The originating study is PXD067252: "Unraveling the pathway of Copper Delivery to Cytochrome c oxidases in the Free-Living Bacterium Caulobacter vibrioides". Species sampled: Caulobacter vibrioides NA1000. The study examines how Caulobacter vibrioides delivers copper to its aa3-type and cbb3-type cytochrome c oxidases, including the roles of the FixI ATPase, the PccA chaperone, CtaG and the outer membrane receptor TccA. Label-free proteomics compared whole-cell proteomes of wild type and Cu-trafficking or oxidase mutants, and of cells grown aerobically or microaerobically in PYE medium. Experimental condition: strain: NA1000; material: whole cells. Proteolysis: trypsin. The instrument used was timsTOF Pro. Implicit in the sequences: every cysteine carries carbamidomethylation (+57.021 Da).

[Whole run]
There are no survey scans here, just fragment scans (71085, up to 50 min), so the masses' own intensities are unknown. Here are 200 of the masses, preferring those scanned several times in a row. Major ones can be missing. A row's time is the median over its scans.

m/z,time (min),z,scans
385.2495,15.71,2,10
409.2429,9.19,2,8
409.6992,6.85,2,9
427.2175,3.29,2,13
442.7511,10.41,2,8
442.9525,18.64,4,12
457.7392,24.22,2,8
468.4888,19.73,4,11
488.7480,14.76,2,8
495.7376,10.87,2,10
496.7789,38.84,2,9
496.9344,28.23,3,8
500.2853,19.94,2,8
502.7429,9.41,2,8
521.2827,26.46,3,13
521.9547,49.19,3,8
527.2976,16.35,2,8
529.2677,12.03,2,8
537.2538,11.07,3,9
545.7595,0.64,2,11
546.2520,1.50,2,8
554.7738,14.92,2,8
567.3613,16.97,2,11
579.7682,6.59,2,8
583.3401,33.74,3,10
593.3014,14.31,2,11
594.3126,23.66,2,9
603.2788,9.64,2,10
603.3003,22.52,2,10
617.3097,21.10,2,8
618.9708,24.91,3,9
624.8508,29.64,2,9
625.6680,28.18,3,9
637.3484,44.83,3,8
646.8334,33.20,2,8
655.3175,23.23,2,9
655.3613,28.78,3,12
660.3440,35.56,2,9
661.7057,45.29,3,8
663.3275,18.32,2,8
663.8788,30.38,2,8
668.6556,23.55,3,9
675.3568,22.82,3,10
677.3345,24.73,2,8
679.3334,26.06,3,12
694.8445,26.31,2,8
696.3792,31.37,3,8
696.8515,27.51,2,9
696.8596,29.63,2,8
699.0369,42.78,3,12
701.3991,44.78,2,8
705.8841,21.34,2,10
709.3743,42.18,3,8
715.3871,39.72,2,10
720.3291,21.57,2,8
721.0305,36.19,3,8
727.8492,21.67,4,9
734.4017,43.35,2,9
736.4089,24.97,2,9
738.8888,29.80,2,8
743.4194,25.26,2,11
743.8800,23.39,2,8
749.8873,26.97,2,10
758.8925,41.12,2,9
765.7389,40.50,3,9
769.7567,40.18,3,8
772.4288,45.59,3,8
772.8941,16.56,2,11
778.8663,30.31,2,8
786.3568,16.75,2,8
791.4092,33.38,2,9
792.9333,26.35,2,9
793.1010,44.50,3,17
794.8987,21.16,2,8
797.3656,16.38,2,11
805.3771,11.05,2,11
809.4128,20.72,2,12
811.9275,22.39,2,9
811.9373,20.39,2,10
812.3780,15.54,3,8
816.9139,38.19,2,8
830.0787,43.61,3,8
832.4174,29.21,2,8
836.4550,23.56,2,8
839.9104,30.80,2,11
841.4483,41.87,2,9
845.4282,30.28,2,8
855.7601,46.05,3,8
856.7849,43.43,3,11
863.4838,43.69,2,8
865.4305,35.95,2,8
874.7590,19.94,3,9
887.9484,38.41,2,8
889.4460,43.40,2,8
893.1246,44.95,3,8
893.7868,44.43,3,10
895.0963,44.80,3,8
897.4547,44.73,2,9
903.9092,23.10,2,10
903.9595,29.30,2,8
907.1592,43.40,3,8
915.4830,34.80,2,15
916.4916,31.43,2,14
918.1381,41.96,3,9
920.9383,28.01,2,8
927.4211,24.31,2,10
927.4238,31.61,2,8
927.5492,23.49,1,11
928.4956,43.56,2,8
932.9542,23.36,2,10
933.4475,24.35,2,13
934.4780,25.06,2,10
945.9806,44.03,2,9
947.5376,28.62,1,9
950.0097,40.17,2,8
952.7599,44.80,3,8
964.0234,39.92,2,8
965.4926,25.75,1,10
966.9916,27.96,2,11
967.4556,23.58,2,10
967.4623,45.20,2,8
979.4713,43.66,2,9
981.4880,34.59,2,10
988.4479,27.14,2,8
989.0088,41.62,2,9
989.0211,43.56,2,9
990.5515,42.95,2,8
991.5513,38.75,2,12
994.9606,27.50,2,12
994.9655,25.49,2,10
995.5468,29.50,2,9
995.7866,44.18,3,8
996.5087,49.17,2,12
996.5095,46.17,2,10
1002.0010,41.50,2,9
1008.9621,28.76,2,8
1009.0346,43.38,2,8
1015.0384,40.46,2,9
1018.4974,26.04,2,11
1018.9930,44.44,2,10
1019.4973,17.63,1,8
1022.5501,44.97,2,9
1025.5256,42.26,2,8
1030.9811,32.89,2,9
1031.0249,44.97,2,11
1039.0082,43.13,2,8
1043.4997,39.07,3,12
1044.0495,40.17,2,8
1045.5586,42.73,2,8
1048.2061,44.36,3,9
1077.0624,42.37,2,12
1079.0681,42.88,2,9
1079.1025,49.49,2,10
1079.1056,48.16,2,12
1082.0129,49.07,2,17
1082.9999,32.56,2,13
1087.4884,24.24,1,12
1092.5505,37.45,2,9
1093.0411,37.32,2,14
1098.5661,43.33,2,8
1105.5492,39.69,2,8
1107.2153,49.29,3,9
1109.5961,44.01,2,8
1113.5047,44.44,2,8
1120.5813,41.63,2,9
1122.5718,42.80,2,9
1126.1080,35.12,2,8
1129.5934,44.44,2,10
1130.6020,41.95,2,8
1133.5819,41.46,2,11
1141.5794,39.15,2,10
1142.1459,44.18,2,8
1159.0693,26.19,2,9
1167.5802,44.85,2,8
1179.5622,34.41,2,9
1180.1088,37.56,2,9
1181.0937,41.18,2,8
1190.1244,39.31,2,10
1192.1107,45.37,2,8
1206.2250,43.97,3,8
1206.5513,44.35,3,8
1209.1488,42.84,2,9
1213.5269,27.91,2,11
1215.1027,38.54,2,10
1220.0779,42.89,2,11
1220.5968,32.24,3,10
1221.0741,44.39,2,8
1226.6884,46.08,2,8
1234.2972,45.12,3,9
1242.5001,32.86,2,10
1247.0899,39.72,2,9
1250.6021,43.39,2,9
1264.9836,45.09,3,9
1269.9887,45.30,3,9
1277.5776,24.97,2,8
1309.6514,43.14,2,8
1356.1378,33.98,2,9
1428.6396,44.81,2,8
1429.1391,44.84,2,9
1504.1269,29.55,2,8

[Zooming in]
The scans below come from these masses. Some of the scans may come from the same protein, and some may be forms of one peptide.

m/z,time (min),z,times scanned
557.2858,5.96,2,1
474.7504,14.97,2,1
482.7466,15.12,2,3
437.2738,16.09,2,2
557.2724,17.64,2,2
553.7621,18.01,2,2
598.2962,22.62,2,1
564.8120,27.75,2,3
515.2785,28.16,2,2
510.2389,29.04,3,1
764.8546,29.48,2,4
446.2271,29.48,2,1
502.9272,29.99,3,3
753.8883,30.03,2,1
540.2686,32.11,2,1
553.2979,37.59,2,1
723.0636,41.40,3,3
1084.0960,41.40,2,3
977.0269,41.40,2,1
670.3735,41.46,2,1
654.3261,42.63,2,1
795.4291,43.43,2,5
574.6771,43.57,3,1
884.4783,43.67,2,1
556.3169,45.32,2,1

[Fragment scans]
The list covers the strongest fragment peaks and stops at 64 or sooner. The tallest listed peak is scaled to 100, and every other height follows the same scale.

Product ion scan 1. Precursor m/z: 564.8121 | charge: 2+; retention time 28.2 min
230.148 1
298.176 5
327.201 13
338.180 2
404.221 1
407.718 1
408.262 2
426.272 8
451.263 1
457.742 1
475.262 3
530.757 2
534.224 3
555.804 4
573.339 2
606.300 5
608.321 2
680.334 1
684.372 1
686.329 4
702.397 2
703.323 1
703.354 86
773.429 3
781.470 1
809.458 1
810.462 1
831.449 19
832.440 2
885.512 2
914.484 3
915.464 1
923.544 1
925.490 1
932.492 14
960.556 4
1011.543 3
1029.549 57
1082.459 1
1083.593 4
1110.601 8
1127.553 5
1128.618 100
Peak annotations:
1128.618  p
703.354  y6
1029.549  y9
831.449  y7
932.492  y8
327.201  internal-PTK
426.272  b4
298.176  b3
606.300  y5
555.804  p-H2O^2
686.329  y6-NH3
914.484  y8-H2O
1011.543  y9-H2O
475.262  y4
408.262  b4-H2O
915.464  y8-NH3
457.742  y8-H2O^2
230.148  internal-TK
404.221  y3
407.718  y7-NH3^2
Best hit: VPTKPMATQR [high, 99%]
From: NADP-dependent malic enzyme (CCNA_03663, A0A0H3CFK2)

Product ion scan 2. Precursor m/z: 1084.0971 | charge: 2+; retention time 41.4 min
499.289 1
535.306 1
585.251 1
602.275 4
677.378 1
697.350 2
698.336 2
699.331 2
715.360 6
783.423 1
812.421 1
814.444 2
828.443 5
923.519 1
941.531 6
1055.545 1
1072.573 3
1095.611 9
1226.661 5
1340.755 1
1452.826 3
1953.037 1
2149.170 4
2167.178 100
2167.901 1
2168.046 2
Peak annotations:
2167.178  p
1095.611  y11
715.360  b7
941.531  b9
828.443  b8
1226.661  y12
602.275  b6
1452.826  y14
1072.573  b10
814.444  y8
697.350  b7-H2O
698.336  b7-NH3
677.378  y7
923.519  b9-H2O
535.306  y5
585.251  b6-NH3
1055.545  b10-NH3
1953.037  y19
Best hit: LTDSANILIMPAIHAASISTK [fairly high, 90%]
From: NADP-dependent malic enzyme (CCNA_03663, A0A0H3CFK2)

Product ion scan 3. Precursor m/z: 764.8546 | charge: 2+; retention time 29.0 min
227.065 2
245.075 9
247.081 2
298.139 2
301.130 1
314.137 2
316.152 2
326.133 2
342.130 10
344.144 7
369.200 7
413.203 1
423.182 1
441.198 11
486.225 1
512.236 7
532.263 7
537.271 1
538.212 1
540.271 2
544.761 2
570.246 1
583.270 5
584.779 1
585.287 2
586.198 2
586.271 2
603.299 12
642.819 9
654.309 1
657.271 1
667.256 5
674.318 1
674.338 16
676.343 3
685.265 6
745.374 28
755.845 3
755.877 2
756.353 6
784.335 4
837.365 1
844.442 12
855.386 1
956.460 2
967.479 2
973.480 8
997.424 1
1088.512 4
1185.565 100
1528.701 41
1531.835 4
Peak annotations:
1185.565  y11
1528.701  p
745.374  y7
674.338  y6
603.299  y5
844.442  y8
441.198  b4
342.130  internal-PDE
245.075  b2
642.819  y12^2
973.480  y9
344.144  b3
512.236  internal-PDEVA
532.263  y4
369.200  y3
685.265  b6
583.270  internal-PDEVAA
667.256  b6-H2O
1088.512  y10
784.335  b7
755.845  p-H2O^2
316.152  a3
227.065  b2-H2O
956.460  y9-NH3
544.761  y10^2
326.133  b3-H2O
586.271  y5-NH3
413.203  a4
538.212  b5-H2O
657.271  a6
301.130  internal-YH
584.779  y11-NH3^2
423.182  b4-H2O
837.365  b8-H2O
Best hit: EDVPDEVAAAYHGR [high, 99%]
From: NADP-dependent malic enzyme (CCNA_03663, A0A0H3CFK2)

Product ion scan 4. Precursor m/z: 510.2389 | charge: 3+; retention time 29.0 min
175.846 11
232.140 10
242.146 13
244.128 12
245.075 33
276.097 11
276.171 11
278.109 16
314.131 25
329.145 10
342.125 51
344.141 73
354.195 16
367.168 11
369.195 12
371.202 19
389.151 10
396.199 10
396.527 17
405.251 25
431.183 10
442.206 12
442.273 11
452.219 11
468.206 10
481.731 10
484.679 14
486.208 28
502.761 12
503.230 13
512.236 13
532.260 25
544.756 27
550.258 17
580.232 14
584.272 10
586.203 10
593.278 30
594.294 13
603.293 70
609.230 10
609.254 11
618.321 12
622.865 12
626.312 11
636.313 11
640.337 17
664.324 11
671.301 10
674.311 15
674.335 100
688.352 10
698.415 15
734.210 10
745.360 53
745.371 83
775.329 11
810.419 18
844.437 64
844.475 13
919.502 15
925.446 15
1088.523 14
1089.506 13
The same neutral mass as scan 3, in a different charge state and at about the same time. Recurring here: that scan's y3, y4, y5, y6, y7, y8, y10 and y10^2.
Peak annotations:
674.335  y6
745.371  y7
344.141  b3
603.293  y5
844.437  y8
342.125  internal-PDE
245.075  b2
593.278  y11^2
544.756  y10^2
532.260  y4
1088.523  y10
512.236  internal-PDEVA
369.195  y3
232.140  y2
584.272  y11-H2O^2
Best hit: EDVPDEVAAAYHGR [high, 99%]
From: NADP-dependent malic enzyme (CCNA_03663, A0A0H3CFK2)

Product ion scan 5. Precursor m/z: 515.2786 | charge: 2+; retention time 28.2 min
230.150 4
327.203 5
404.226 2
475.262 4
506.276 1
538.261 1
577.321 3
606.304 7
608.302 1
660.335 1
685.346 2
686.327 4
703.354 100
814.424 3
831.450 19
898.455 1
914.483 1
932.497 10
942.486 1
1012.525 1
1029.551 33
Against scan 1, the neutral mass is about 99.07 Da lighter. Recurring here: that scan's y3, y4, y5, y6, y7 and y8. Shifted by that mass: scan 1's b4 to 327.203 (b3 here).
Peak annotations:
703.354  y6
1029.551  p
831.450  y7
932.497  y8
606.304  y5
327.203  b3
230.150  internal-TK
686.327  y6-NH3
475.262  y4
814.424  y7-NH3
685.346  y6-H2O
404.226  y3
914.483  y8-H2O
506.276  p-H2O^2
Best hit: PTKPMATQR [high, 99%]
From: NADP-dependent malic enzyme (CCNA_03663, A0A0H3CFK2)

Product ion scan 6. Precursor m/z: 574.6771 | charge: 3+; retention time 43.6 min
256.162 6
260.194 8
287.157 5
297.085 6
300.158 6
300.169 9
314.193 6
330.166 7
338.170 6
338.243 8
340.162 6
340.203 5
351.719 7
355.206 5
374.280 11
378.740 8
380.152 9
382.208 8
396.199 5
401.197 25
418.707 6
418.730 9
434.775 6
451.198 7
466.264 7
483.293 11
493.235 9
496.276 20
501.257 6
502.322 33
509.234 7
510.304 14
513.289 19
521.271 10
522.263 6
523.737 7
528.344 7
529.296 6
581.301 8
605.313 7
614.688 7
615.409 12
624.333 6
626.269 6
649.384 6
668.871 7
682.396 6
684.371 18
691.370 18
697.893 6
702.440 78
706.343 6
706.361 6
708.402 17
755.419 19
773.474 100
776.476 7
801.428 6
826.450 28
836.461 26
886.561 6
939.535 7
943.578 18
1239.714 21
Peak annotations:
773.474  y7
702.440  y6
502.322  y4
836.461  b10
1239.714  y13
943.578  y9
691.370  b8-NH3
708.402  b8
615.409  y5
483.293  b5
260.194  y2
382.208  internal-LNGP
466.264  b5-NH3
330.166  internal-SLE
351.719  y6^2
434.775  y8-H2O^2
886.561  y8
Best hit: VVLNGPGAAGIASLELIK [high, 99%]
From: NADP-dependent malic enzyme (CCNA_03663, A0A0H3CFK2)

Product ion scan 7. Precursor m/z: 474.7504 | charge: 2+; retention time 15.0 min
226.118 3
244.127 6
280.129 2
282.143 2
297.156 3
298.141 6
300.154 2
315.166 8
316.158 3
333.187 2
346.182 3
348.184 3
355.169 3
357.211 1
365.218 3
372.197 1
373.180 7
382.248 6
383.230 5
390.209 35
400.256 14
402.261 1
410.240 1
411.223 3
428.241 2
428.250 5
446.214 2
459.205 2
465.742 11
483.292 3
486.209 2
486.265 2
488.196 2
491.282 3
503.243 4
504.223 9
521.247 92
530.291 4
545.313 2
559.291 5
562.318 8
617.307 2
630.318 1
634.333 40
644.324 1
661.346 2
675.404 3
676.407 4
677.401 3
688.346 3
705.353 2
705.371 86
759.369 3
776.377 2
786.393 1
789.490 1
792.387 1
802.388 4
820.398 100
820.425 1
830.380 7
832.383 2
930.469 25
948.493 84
Peak annotations:
820.398  y8
521.247  y5
705.371  y7
948.493  p
634.333  y6
390.209  y4
400.256  a4
465.742  p-H2O^2
504.223  y5-NH3
315.166  b3
373.180  y4-NH3
298.141  b3-NH3
244.127  b2
559.291  b5
428.250  b4
802.388  y8-H2O
503.243  y5-H2O
411.223  b4-NH3
226.118  b2-H2O
297.156  b3-H2O
316.158  y3-NH3
688.346  y7-NH3
617.307  y6-NH3
300.154  internal-DAI
333.187  y3
372.197  y4-H2O
410.240  b4-H2O
Best hit: KDAIMGTGR [high, 99%]
From: NADP-dependent malic enzyme (CCNA_03663, A0A0H3CFK2)

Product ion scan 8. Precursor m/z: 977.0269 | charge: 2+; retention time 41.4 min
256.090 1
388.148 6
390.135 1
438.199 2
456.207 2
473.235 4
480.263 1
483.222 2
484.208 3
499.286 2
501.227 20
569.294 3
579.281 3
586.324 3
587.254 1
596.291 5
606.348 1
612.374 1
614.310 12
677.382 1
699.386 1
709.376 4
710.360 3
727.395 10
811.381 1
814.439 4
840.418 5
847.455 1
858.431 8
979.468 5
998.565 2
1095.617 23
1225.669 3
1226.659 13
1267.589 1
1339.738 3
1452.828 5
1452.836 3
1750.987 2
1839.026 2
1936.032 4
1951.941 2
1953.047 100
Relative to scan 2, the neutral mass is about 214.14 Da lighter. Shared peaks include that scan's y7, y8, y11, y12 and y14. Moved by the same mass: that scan's b7 to 501.227 (b5 here), b8 to 614.310 (b6 here), b9 to 727.395 (b7 here), b10 to 858.431 (b8 here).
Peak annotations:
1953.047  p
1095.617  y11
501.227  b5
1226.659  y12
614.310  b6
727.395  b7
858.431  b8
388.148  b4
1452.828  y14
840.418  b8-H2O
709.376  b7-H2O
473.235  a5
814.439  y8
1339.738  y13
710.360  b7-NH3
484.208  b5-NH3
483.222  b5-H2O
1750.987  y17
998.565  y10
606.348  y6
677.382  y7
256.090  b3-H2O
Best hit: DSANILIMPAIHAASISTK [high, 99%]
From: NADP-dependent malic enzyme (CCNA_03663, A0A0H3CFK2)

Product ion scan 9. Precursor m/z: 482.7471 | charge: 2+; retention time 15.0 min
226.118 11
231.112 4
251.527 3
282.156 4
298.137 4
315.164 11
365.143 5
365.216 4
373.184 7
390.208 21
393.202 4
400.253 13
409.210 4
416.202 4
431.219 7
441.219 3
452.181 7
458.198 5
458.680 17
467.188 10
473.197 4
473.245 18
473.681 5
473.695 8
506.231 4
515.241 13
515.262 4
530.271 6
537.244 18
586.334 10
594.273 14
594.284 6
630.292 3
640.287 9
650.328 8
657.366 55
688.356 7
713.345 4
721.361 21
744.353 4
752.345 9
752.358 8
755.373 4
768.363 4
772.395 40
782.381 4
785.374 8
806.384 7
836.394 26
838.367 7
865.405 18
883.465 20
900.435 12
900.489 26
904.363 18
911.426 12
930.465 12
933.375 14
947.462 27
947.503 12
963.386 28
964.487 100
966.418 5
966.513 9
Compared with scan 7, this peptide measures about 15.99 Da heavier. Shared peaks include scan 7's b3 and y4. Moved by the same mass: that scan's y5 to 537.244, y6 to 650.328, y7 to 721.361, y8 to 836.394.
Peak annotations:
964.487  p
657.366  y7-CH4SO
772.395  y8-CH4SO
836.394  y8
721.361  y7
390.208  y4
473.245  y5-CH4SO
537.244  y5
226.118  b2-H2O
315.164  b3
586.334  y6-CH4SO
650.328  y6
373.184  y4-NH3
298.137  b3-NH3
Best hit: KDAIM(ox)GTGR [high, 99%]
From: NADP-dependent malic enzyme (CCNA_03663, A0A0H3CFK2)

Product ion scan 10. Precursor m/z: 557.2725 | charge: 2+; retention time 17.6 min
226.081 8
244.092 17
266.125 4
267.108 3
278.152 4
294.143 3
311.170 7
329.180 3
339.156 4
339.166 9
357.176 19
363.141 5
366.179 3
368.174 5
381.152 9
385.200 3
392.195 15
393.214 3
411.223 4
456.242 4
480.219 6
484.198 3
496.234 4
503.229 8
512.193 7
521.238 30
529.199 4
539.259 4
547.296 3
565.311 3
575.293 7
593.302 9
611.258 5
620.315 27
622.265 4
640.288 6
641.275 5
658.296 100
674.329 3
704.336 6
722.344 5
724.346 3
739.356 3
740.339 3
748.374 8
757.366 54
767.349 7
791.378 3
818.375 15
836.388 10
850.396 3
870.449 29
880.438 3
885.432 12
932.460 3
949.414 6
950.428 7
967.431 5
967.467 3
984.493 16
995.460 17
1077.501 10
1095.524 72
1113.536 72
Peak annotations:
658.296  y5
1113.536  p
757.366  y6
521.238  y4
870.449  y7
357.176  b3
244.092  b2
984.493  y8
392.195  y3
818.375  b7-H2O
836.388  b7
339.166  b3-H2O
593.302  b5
381.152  internal-HEN
503.229  y4-H2O
226.081  b2-H2O
512.193  internal-HENM
575.293  b5-H2O
640.288  y5-H2O
704.336  b6-H2O
480.219  internal-VHEN
949.414  b8-H2O
722.344  b6
363.141  internal-HEN-H2O
641.275  y5-NH3
967.431  b8
278.152  y2
456.242  b4
967.467  y8-NH3
267.108  internal-HE
740.339  y6-NH3
565.311  a5
329.180  a3
366.179  internal-VHE
739.356  y6-H2O
Best hit: ENLVHENMK [high, 99%]
From: NADP-dependent malic enzyme (CCNA_03663, A0A0H3CFK2)

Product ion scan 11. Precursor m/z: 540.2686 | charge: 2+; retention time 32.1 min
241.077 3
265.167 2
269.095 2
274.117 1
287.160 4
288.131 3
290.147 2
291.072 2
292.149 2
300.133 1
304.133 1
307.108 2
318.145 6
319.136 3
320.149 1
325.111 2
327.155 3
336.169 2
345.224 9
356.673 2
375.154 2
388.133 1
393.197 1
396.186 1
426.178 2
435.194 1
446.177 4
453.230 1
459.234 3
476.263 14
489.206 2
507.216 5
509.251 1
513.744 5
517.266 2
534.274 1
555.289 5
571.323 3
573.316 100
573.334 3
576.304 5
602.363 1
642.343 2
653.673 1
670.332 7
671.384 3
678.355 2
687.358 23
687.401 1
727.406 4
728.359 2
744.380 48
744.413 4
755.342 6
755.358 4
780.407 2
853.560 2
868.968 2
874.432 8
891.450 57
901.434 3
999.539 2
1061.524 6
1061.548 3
Peak annotations:
573.316  y5
891.450  y8
744.380  y7
687.358  y6
476.263  y4
345.224  y3
874.432  y8-NH3
670.332  y6-NH3
318.145  b3-H2O
507.216  b5
287.160  y5^2
459.234  y4-NH3
489.206  b5-H2O
Best hit: STFGNPMGLR [high, 99%]
From: NADP-dependent malic enzyme (CCNA_03663, A0A0H3CFK2)

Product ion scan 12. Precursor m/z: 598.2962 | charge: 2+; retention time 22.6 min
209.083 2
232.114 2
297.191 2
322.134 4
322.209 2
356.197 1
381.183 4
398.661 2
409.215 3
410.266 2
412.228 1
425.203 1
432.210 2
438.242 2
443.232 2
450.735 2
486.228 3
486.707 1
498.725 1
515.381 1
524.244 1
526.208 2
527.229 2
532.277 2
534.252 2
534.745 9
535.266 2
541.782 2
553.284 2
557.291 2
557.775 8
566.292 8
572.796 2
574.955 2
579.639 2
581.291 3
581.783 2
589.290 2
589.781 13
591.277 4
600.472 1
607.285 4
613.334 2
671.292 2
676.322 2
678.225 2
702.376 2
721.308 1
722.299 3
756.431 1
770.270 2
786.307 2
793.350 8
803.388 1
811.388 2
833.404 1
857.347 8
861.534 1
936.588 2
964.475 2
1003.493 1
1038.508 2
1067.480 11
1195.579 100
Peak annotations:
1195.579  p
589.781  p-NH3^2
1067.480  y9
566.292  p-CH4SO^2
857.347  y7
793.350  y7-CH4SO
607.285  y5-CH4SO
409.215  y3
322.209  b3-NH3
671.292  y5
589.290  p-H2O^2
786.307  y6
534.252  y9^2
524.244  y4
Best hit: KPIADM(ox)DAYR [fairly high, 90%]
From: NADP-dependent malic enzyme (CCNA_03663, A0A0H3CFK2)

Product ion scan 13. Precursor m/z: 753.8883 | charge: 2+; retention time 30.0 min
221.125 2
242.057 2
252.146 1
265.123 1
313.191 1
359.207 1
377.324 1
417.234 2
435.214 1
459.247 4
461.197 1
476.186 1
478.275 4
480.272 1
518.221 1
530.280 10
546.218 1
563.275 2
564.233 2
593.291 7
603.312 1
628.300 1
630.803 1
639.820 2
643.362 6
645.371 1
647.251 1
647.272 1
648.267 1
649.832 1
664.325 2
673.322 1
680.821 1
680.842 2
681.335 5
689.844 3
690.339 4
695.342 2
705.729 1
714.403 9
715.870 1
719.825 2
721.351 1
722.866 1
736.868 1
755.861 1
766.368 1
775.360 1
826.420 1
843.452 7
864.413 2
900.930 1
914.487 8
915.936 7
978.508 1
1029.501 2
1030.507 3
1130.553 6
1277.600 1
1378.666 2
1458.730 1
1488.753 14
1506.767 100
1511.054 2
Peak annotations:
1506.767  p
530.280  y4
714.403  y6
914.487  y8
593.291  b5
843.452  y7
643.362  y5
1130.553  y10
681.335  y12-NH3^2
478.275  b4
459.247  y3
689.844  y12^2
1030.507  b10-H2O
680.842  y12-H2O^2
664.325  b6
1029.501  y9
864.413  b8
1378.666  y12
630.803  y11-NH3^2
826.420  y7-NH3
359.207  b3-H2O
775.360  b7-H2O
Best hit: KTFTDAEALAFHR [high, 99%]
From: NADP-dependent malic enzyme (CCNA_03663, A0A0H3CFK2)

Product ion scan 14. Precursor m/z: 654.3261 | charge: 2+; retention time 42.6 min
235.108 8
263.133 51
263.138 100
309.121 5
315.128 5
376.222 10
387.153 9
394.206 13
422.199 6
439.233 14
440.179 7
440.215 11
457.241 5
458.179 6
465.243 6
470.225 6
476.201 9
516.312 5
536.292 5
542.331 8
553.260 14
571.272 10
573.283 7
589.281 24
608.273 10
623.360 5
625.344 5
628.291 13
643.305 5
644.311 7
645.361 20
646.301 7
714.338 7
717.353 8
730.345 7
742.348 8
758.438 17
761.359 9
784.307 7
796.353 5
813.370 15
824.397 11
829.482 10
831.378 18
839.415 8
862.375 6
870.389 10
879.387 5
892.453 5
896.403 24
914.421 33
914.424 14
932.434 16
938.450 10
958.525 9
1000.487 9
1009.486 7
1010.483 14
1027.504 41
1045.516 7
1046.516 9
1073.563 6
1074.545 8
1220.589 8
Peak annotations:
645.361  y5
758.438  y6
829.482  y7
958.525  y8
235.108  b2
1073.563  y9
516.312  y4
Best hit: SFDQ(deam)ALEEVLR [fairly high, 90%]
From: NADP-dependent malic enzyme (CCNA_03663, A0A0H3CFK2)

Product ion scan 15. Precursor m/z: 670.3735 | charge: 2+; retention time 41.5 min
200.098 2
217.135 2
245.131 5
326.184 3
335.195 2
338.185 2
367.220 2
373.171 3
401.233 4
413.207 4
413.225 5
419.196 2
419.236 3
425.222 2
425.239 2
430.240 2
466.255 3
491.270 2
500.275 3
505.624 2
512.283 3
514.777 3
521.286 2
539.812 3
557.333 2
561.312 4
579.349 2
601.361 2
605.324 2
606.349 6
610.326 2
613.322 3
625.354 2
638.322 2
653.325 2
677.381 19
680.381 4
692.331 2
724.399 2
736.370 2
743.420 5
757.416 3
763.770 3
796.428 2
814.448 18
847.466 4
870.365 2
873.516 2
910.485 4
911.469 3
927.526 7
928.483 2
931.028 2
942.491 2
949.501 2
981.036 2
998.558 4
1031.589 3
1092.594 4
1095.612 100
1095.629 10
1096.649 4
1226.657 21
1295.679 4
Compared with scan 8, the neutral mass is about 613.31 Da lighter. Recurring here: that scan's y6, y7, y8, y10, y11 and y12. Moved by the same mass: scan 8's b8 to 245.131 (b2 here).
Peak annotations:
1095.612  y11
1226.657  y12
677.381  y7
814.448  y8
927.526  y9
606.349  y6
245.131  b2
413.225  b4
910.485  y9-NH3
998.558  y10
561.312  internal-PAIHAA
1092.594  b11
217.135  a2
796.428  y8-H2O
491.270  y10-NH3^2
605.324  y12-NH3^2
335.195  y3
Best hit: IMPAIHAASISTK [high, 99%]
From: NADP-dependent malic enzyme (CCNA_03663, A0A0H3CFK2)

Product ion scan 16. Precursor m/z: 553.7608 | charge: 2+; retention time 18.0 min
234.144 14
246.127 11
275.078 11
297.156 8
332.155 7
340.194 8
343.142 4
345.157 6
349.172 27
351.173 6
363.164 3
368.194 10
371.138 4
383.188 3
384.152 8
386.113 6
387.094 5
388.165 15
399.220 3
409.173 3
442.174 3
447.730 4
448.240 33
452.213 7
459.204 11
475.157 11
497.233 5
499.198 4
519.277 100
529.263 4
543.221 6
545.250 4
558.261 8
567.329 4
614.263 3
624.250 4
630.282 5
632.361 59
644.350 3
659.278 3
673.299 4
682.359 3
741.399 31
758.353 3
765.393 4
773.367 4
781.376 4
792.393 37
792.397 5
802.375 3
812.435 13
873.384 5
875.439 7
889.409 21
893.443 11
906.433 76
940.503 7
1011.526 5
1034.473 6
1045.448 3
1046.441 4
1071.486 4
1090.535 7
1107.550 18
Peak annotations:
519.277  y5
906.433  y8
632.361  y6
792.393  y7
448.240  y4
349.172  y3
889.409  y8-NH3
388.165  internal-NCI
234.144  y2
475.157  b4
459.204  internal-NCIA
345.157  internal-CIA
873.384  b8
545.250  p-NH3^2
659.278  b6
758.353  b7
Best hit: AENCIAVDSK [high, 99%]
From: NADP-dependent malic enzyme (CCNA_03663, A0A0H3CFK2)

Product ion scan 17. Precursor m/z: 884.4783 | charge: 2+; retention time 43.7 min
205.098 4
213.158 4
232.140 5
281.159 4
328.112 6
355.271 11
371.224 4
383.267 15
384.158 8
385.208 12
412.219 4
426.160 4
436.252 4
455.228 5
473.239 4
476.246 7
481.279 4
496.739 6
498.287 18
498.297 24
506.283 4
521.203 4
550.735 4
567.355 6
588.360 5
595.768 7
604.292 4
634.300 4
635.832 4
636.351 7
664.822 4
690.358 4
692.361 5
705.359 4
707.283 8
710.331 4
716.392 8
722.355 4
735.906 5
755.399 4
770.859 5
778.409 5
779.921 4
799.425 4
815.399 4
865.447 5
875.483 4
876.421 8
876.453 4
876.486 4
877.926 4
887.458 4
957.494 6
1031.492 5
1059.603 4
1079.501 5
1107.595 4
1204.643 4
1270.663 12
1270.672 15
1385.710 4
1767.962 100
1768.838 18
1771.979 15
Peak annotations:
1767.962  p
498.297  b5
383.267  b4
1270.663  y12
355.271  a4
716.392  y6
692.361  b7-H2O
778.409  y15^2
213.158  b2
1385.710  y13
635.832  y12^2
875.483  p-H2O^2
Best hit: LVGLDPDTAGLEIIN(deam)AR [very low, 30%] or none of these [medium, 70%]
From: NADP-dependent malic enzyme (CCNA_03663, A0A0H3CFK2), if the peptide is right

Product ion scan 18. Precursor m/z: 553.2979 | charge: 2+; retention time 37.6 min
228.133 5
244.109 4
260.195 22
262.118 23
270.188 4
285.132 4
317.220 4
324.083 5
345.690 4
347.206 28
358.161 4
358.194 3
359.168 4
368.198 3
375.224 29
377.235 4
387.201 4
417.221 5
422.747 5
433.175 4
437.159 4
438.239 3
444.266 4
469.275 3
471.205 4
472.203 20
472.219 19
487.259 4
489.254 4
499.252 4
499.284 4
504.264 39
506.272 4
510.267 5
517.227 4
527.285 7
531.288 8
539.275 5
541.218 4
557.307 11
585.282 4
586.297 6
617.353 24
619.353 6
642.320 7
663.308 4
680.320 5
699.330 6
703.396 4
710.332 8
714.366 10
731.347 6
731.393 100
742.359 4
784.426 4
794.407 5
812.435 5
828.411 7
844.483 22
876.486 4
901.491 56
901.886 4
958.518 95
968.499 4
Peak annotations:
731.393  y6
958.518  y9
901.491  y8
504.264  y4
375.224  y3
617.353  y5
262.118  b3
260.195  y2
844.483  y7
472.203  internal-NLED
472.219  b5-NH3
714.366  y6-NH3
422.747  y7^2
228.133  internal-IN
489.254  b5
244.109  b3-H2O
358.161  internal-LED
358.194  y3-NH3
Best hit: FGGINLEDIK [high, 99%]
From: NADP-dependent malic enzyme (CCNA_03663, A0A0H3CFK2)

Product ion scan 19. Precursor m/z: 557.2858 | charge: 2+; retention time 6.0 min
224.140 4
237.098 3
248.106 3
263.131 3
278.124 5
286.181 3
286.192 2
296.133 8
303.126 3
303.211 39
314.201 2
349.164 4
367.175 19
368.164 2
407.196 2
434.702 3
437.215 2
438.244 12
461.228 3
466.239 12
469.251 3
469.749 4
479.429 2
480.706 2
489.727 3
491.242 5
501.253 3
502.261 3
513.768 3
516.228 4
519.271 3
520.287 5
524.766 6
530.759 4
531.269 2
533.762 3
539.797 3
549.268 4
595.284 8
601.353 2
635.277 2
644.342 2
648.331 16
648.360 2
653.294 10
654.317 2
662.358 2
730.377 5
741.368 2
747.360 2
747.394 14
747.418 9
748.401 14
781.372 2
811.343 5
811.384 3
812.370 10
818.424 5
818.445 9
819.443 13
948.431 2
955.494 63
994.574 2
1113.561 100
Peak annotations:
1113.561  p
955.494  y8
303.211  y2
367.175  b4
648.331  y5
747.394  y6
438.244  a5
466.239  b5
818.445  y7
595.284  b6
296.133  b3
278.124  b3-H2O
730.377  y6-NH3
811.343  b8
349.164  b4-H2O
513.768  y9^2
502.261  y4-NH3
469.251  y8-H2O^2
461.228  b9-H2O^2
286.192  y2-NH3
437.215  internal-HAVE
Best hit: SAHAVETDKR [high, 99%]
From: NADP-dependent malic enzyme (CCNA_03663, A0A0H3CFK2)

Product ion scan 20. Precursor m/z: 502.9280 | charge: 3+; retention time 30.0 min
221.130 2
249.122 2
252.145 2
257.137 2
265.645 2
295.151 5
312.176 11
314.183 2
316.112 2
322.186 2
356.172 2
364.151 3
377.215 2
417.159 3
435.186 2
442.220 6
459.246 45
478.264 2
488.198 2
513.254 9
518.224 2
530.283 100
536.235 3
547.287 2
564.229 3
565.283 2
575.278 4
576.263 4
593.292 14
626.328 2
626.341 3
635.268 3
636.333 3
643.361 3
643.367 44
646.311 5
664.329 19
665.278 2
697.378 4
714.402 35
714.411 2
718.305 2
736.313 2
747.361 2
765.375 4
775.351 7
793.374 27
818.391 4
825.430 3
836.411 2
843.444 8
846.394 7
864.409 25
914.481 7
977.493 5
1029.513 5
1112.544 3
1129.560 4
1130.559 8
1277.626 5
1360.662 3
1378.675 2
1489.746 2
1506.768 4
Same neutral mass as scan 13, at another charge and at about the same time. Recurring here: that scan's y4, y5, y6, y7, y8, y9, y10 and y12.
Peak annotations:
530.283  y4
459.246  y3
643.367  y5
714.402  y6
793.374  b7
864.409  b8
664.329  b6
593.292  b5
312.176  y2
513.254  y4-NH3
1130.559  y10
843.444  y7
914.481  y8
846.394  b8-H2O
442.220  y3-NH3
1029.513  y9
977.493  b9
295.151  y2-NH3
1277.626  y11
1506.768  p
765.375  a7
575.278  b5-H2O
697.378  y6-NH3
576.263  b5-NH3
636.333  a6
626.341  y5-NH3
364.151  internal-FTD
1360.662  y12-H2O
825.430  y7-H2O
417.159  internal-TDAE
1112.544  y10-H2O
836.411  a8
322.186  y5^2
377.215  b3
478.264  b4
249.122  internal-TF
435.186  internal-FTDA
265.645  y4^2
356.172  internal-AFH
1378.675  y12
221.130  internal-TF-CO
316.112  internal-DAE
Best hit: KTFTDAEALAFHR [high, 99%]
From: NADP-dependent malic enzyme (CCNA_03663, A0A0H3CFK2)

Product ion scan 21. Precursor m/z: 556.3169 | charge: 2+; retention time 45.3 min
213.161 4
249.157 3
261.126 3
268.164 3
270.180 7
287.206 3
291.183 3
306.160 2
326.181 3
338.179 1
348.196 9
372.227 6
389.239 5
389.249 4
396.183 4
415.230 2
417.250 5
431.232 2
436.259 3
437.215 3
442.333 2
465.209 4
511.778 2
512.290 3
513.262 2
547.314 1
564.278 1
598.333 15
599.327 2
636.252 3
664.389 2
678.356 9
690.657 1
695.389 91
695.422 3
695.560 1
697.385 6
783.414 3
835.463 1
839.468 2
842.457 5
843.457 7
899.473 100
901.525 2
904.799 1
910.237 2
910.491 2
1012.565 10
Peak annotations:
899.473  y7
695.389  y5
598.333  y4
1012.565  y8
348.196  y5^2
678.356  y5-NH3
270.180  b3
417.250  b4
842.457  y6
213.161  b2
261.126  internal-PY
547.314  p-H2O^2
Best hit: VLGFPYIFR [high, 99%]
From: NADP-dependent malic enzyme (CCNA_03663, A0A0H3CFK2)

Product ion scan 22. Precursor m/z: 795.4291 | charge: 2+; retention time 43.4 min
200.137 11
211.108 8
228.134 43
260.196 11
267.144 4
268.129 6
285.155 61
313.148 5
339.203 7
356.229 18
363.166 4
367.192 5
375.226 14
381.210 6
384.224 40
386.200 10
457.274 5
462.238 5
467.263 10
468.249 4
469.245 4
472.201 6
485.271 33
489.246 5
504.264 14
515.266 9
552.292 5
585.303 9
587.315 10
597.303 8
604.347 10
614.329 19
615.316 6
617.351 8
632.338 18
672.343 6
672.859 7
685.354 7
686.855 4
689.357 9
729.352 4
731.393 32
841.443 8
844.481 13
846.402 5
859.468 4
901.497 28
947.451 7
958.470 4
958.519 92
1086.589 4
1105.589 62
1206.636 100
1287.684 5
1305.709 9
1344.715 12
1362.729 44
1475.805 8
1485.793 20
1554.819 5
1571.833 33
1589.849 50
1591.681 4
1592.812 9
Compared with scan 18, this peptide measures about 484.26 Da heavier. Recurring here: scan 18's y2, y3, y4, y5, y6, y7, y8 and y9.
Peak annotations:
1206.636  y11
958.519  y9
1105.589  y10
285.155  b3
1589.849  p
1362.729  y13
228.134  b2
384.224  b4
485.271  b5
731.393  y6
901.497  y8
614.329  b6-H2O
356.229  a4
632.338  b6
504.264  y4
375.226  y3
844.481  y7
1344.715  y13-H2O
200.137  a2
260.196  y2
604.347  a6
467.263  b5-H2O
689.357  b7
1305.709  y12
617.351  y5
1475.805  y14
211.108  b2-NH3
672.859  y13-H2O^2
672.343  b7-NH3
472.201  internal-NLED
615.316  b6-NH3
268.129  b3-NH3
367.192  b4-NH3
1287.684  y12-H2O
457.274  a5
267.144  b3-H2O
729.352  b8-NH3
859.468  b9
468.249  b5-NH3
363.166  internal-TFGG
1086.589  b11
Best hit: NIGVTFGGINLEDIK [high, 99%]
From: NADP-dependent malic enzyme (CCNA_03663, A0A0H3CFK2)

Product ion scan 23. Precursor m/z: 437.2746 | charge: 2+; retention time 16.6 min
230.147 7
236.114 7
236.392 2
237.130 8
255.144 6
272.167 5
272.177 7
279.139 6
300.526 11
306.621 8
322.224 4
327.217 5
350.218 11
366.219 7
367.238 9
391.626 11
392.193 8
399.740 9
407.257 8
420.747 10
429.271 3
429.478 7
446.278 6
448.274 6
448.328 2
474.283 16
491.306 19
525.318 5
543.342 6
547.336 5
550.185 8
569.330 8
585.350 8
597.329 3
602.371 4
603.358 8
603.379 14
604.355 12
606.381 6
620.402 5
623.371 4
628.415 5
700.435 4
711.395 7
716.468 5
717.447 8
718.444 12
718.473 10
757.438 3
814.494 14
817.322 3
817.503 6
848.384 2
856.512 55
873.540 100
Peak annotations:
873.540  p
474.283  b4
604.355  y5
350.218  b6^2
585.350  b5-NH3
717.447  y6
255.144  y2-NH3
547.336  y4
272.167  y2
327.217  b3
602.371  b5
Best hit: RLGFKPR [high, 99%]
From: NADP-dependent malic enzyme (CCNA_03663, A0A0H3CFK2)

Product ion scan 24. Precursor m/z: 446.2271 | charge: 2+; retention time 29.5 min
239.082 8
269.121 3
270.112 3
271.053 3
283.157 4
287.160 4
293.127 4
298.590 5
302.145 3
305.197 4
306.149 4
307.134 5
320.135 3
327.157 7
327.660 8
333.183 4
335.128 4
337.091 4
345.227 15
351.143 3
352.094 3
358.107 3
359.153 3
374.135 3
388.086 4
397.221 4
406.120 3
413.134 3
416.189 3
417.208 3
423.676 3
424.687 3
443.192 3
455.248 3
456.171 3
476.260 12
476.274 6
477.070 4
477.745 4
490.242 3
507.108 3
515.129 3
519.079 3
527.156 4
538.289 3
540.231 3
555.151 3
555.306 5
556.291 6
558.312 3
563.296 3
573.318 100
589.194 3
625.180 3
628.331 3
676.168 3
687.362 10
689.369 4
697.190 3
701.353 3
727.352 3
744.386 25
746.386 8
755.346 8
Compared with scan 11, this peptide measures about 188.08 Da lighter. Recurring here: that scan's y3, y4, y5, y5^2, y6 and y7.
Peak annotations:
573.318  y5
744.386  y7
345.227  y3
476.260  y4
687.362  y6
556.291  y5-NH3
287.160  y5^2
727.352  y7-NH3
416.189  b4
Best hit: FGNPMGLR [high, 99%]
From: NADP-dependent malic enzyme (CCNA_03663, A0A0H3CFK2)

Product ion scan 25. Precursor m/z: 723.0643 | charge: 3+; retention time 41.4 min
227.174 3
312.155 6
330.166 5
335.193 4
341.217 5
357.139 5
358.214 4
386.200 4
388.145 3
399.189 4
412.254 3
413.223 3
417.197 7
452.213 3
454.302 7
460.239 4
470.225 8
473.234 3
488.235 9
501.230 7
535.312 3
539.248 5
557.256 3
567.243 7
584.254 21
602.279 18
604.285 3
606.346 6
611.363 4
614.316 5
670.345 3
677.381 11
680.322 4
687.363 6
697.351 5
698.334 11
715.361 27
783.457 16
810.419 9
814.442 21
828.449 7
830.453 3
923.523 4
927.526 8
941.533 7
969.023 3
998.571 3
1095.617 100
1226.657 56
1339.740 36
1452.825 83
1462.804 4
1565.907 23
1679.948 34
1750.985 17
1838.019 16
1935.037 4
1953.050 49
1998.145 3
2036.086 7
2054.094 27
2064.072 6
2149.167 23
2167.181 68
The same neutral mass as scan 2, in a different charge state and at about the same time. The peaks in common include that scan's b9, y5, y7, y8, y11, y12, y14 and y19.
Peak annotations:
1095.617  y11
1452.825  y14
2167.181  p
1226.657  y12
1953.050  y19
1339.740  y13
1679.948  y16
2054.094  y20
715.361  b7
1565.907  y15
814.442  y8
602.279  b6
1750.985  y17
783.457  y15^2
1838.019  y18
677.381  y7
698.334  b7-NH3
488.235  b5
470.225  b5-H2O
927.526  y9
828.449  b8
454.302  internal-NILI
941.533  b9
2036.086  y20-H2O
417.197  b4
606.346  y6
687.363  a7
312.155  b3-H2O
341.217  internal-NIL
697.351  b7-H2O
330.166  b3
399.189  b4-H2O
460.239  a5
1935.037  y19-H2O
386.200  internal-SANI
923.523  b9-H2O
358.214  internal-LIM
335.193  y3
388.145  internal-DSAN
998.571  y10
412.254  internal-ANIL
413.223  internal-IMPA
535.312  y5
227.174  internal-IL
Best hit: LTDSANILIMPAIHAASISTK [high, 99%]
From: NADP-dependent malic enzyme (CCNA_03663, A0A0H3CFK2)

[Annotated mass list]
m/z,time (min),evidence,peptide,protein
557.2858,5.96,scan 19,SAHAVETDKR,NADP-dependent malic enzyme (A0A0H3CFK2)
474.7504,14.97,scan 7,KDAIMGTGR,NADP-dependent malic enzyme (A0A0H3CFK2)
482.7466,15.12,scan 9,KDAIM(ox)GTGR,NADP-dependent malic enzyme (A0A0H3CFK2)
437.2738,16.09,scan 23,RLGFKPR,NADP-dependent malic enzyme (A0A0H3CFK2)
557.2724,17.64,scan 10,ENLVHENMK,NADP-dependent malic enzyme (A0A0H3CFK2)
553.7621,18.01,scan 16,AENCIAVDSK,NADP-dependent malic enzyme (A0A0H3CFK2)
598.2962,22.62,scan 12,KPIADM(ox)DAYR,NADP-dependent malic enzyme (A0A0H3CFK2)
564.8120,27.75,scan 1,VPTKPMATQR,NADP-dependent malic enzyme (A0A0H3CFK2)
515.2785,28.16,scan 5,PTKPMATQR,NADP-dependent malic enzyme (A0A0H3CFK2)
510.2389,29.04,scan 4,EDVPDEVAAAYHGR,NADP-dependent malic enzyme (A0A0H3CFK2)
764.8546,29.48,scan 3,EDVPDEVAAAYHGR,NADP-dependent malic enzyme (A0A0H3CFK2)
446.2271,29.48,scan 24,FGNPMGLR,NADP-dependent malic enzyme (A0A0H3CFK2)
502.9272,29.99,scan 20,KTFTDAEALAFHR,NADP-dependent malic enzyme (A0A0H3CFK2)
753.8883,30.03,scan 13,KTFTDAEALAFHR,NADP-dependent malic enzyme (A0A0H3CFK2)
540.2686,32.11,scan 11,STFGNPMGLR,NADP-dependent malic enzyme (A0A0H3CFK2)
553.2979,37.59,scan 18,FGGINLEDIK,NADP-dependent malic enzyme (A0A0H3CFK2)
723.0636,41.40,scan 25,LTDSANILIMPAIHAASISTK,NADP-dependent malic enzyme (A0A0H3CFK2)
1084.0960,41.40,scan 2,LTDSANILIMPAIHAASISTK,NADP-dependent malic enzyme (A0A0H3CFK2)
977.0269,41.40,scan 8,DSANILIMPAIHAASISTK,NADP-dependent malic enzyme (A0A0H3CFK2)
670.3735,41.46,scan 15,IMPAIHAASISTK,NADP-dependent malic enzyme (A0A0H3CFK2)
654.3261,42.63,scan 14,SFDQ(deam)ALEEVLR,NADP-dependent malic enzyme (A0A0H3CFK2)
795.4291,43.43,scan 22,NIGVTFGGINLEDIK,NADP-dependent malic enzyme (A0A0H3CFK2)
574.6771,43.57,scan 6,VVLNGPGAAGIASLELIK,NADP-dependent malic enzyme (A0A0H3CFK2)
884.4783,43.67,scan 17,LVGLDPDTAGLEIIN(deam)AR (only a guess),"NADP-dependent malic enzyme (A0A0H3CFK2), if the peptide is right"
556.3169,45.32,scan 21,VLGFPYIFR,NADP-dependent malic enzyme (A0A0H3CFK2)

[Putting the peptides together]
- Scans 1, 2, 3, 4, 5, 6, 7, 8, 9, 10, 11, 12, 13, 14, 15, 16, 18, 19, 20, 21, 22, 23, 24 and 25: 20 peptides of NADP-dependent malic enzyme (CCNA_03663, A0A0H3CFK2). These scans cover residues 12-24, 34-43, 135-149, 200-217, 223-232, 248-257, 312-320, 330-338, 366-379, 417-426, 485-493, 567-577, 629-635, 642-651 and 694-714 of its 766 residues. Scan 17 may belong here too.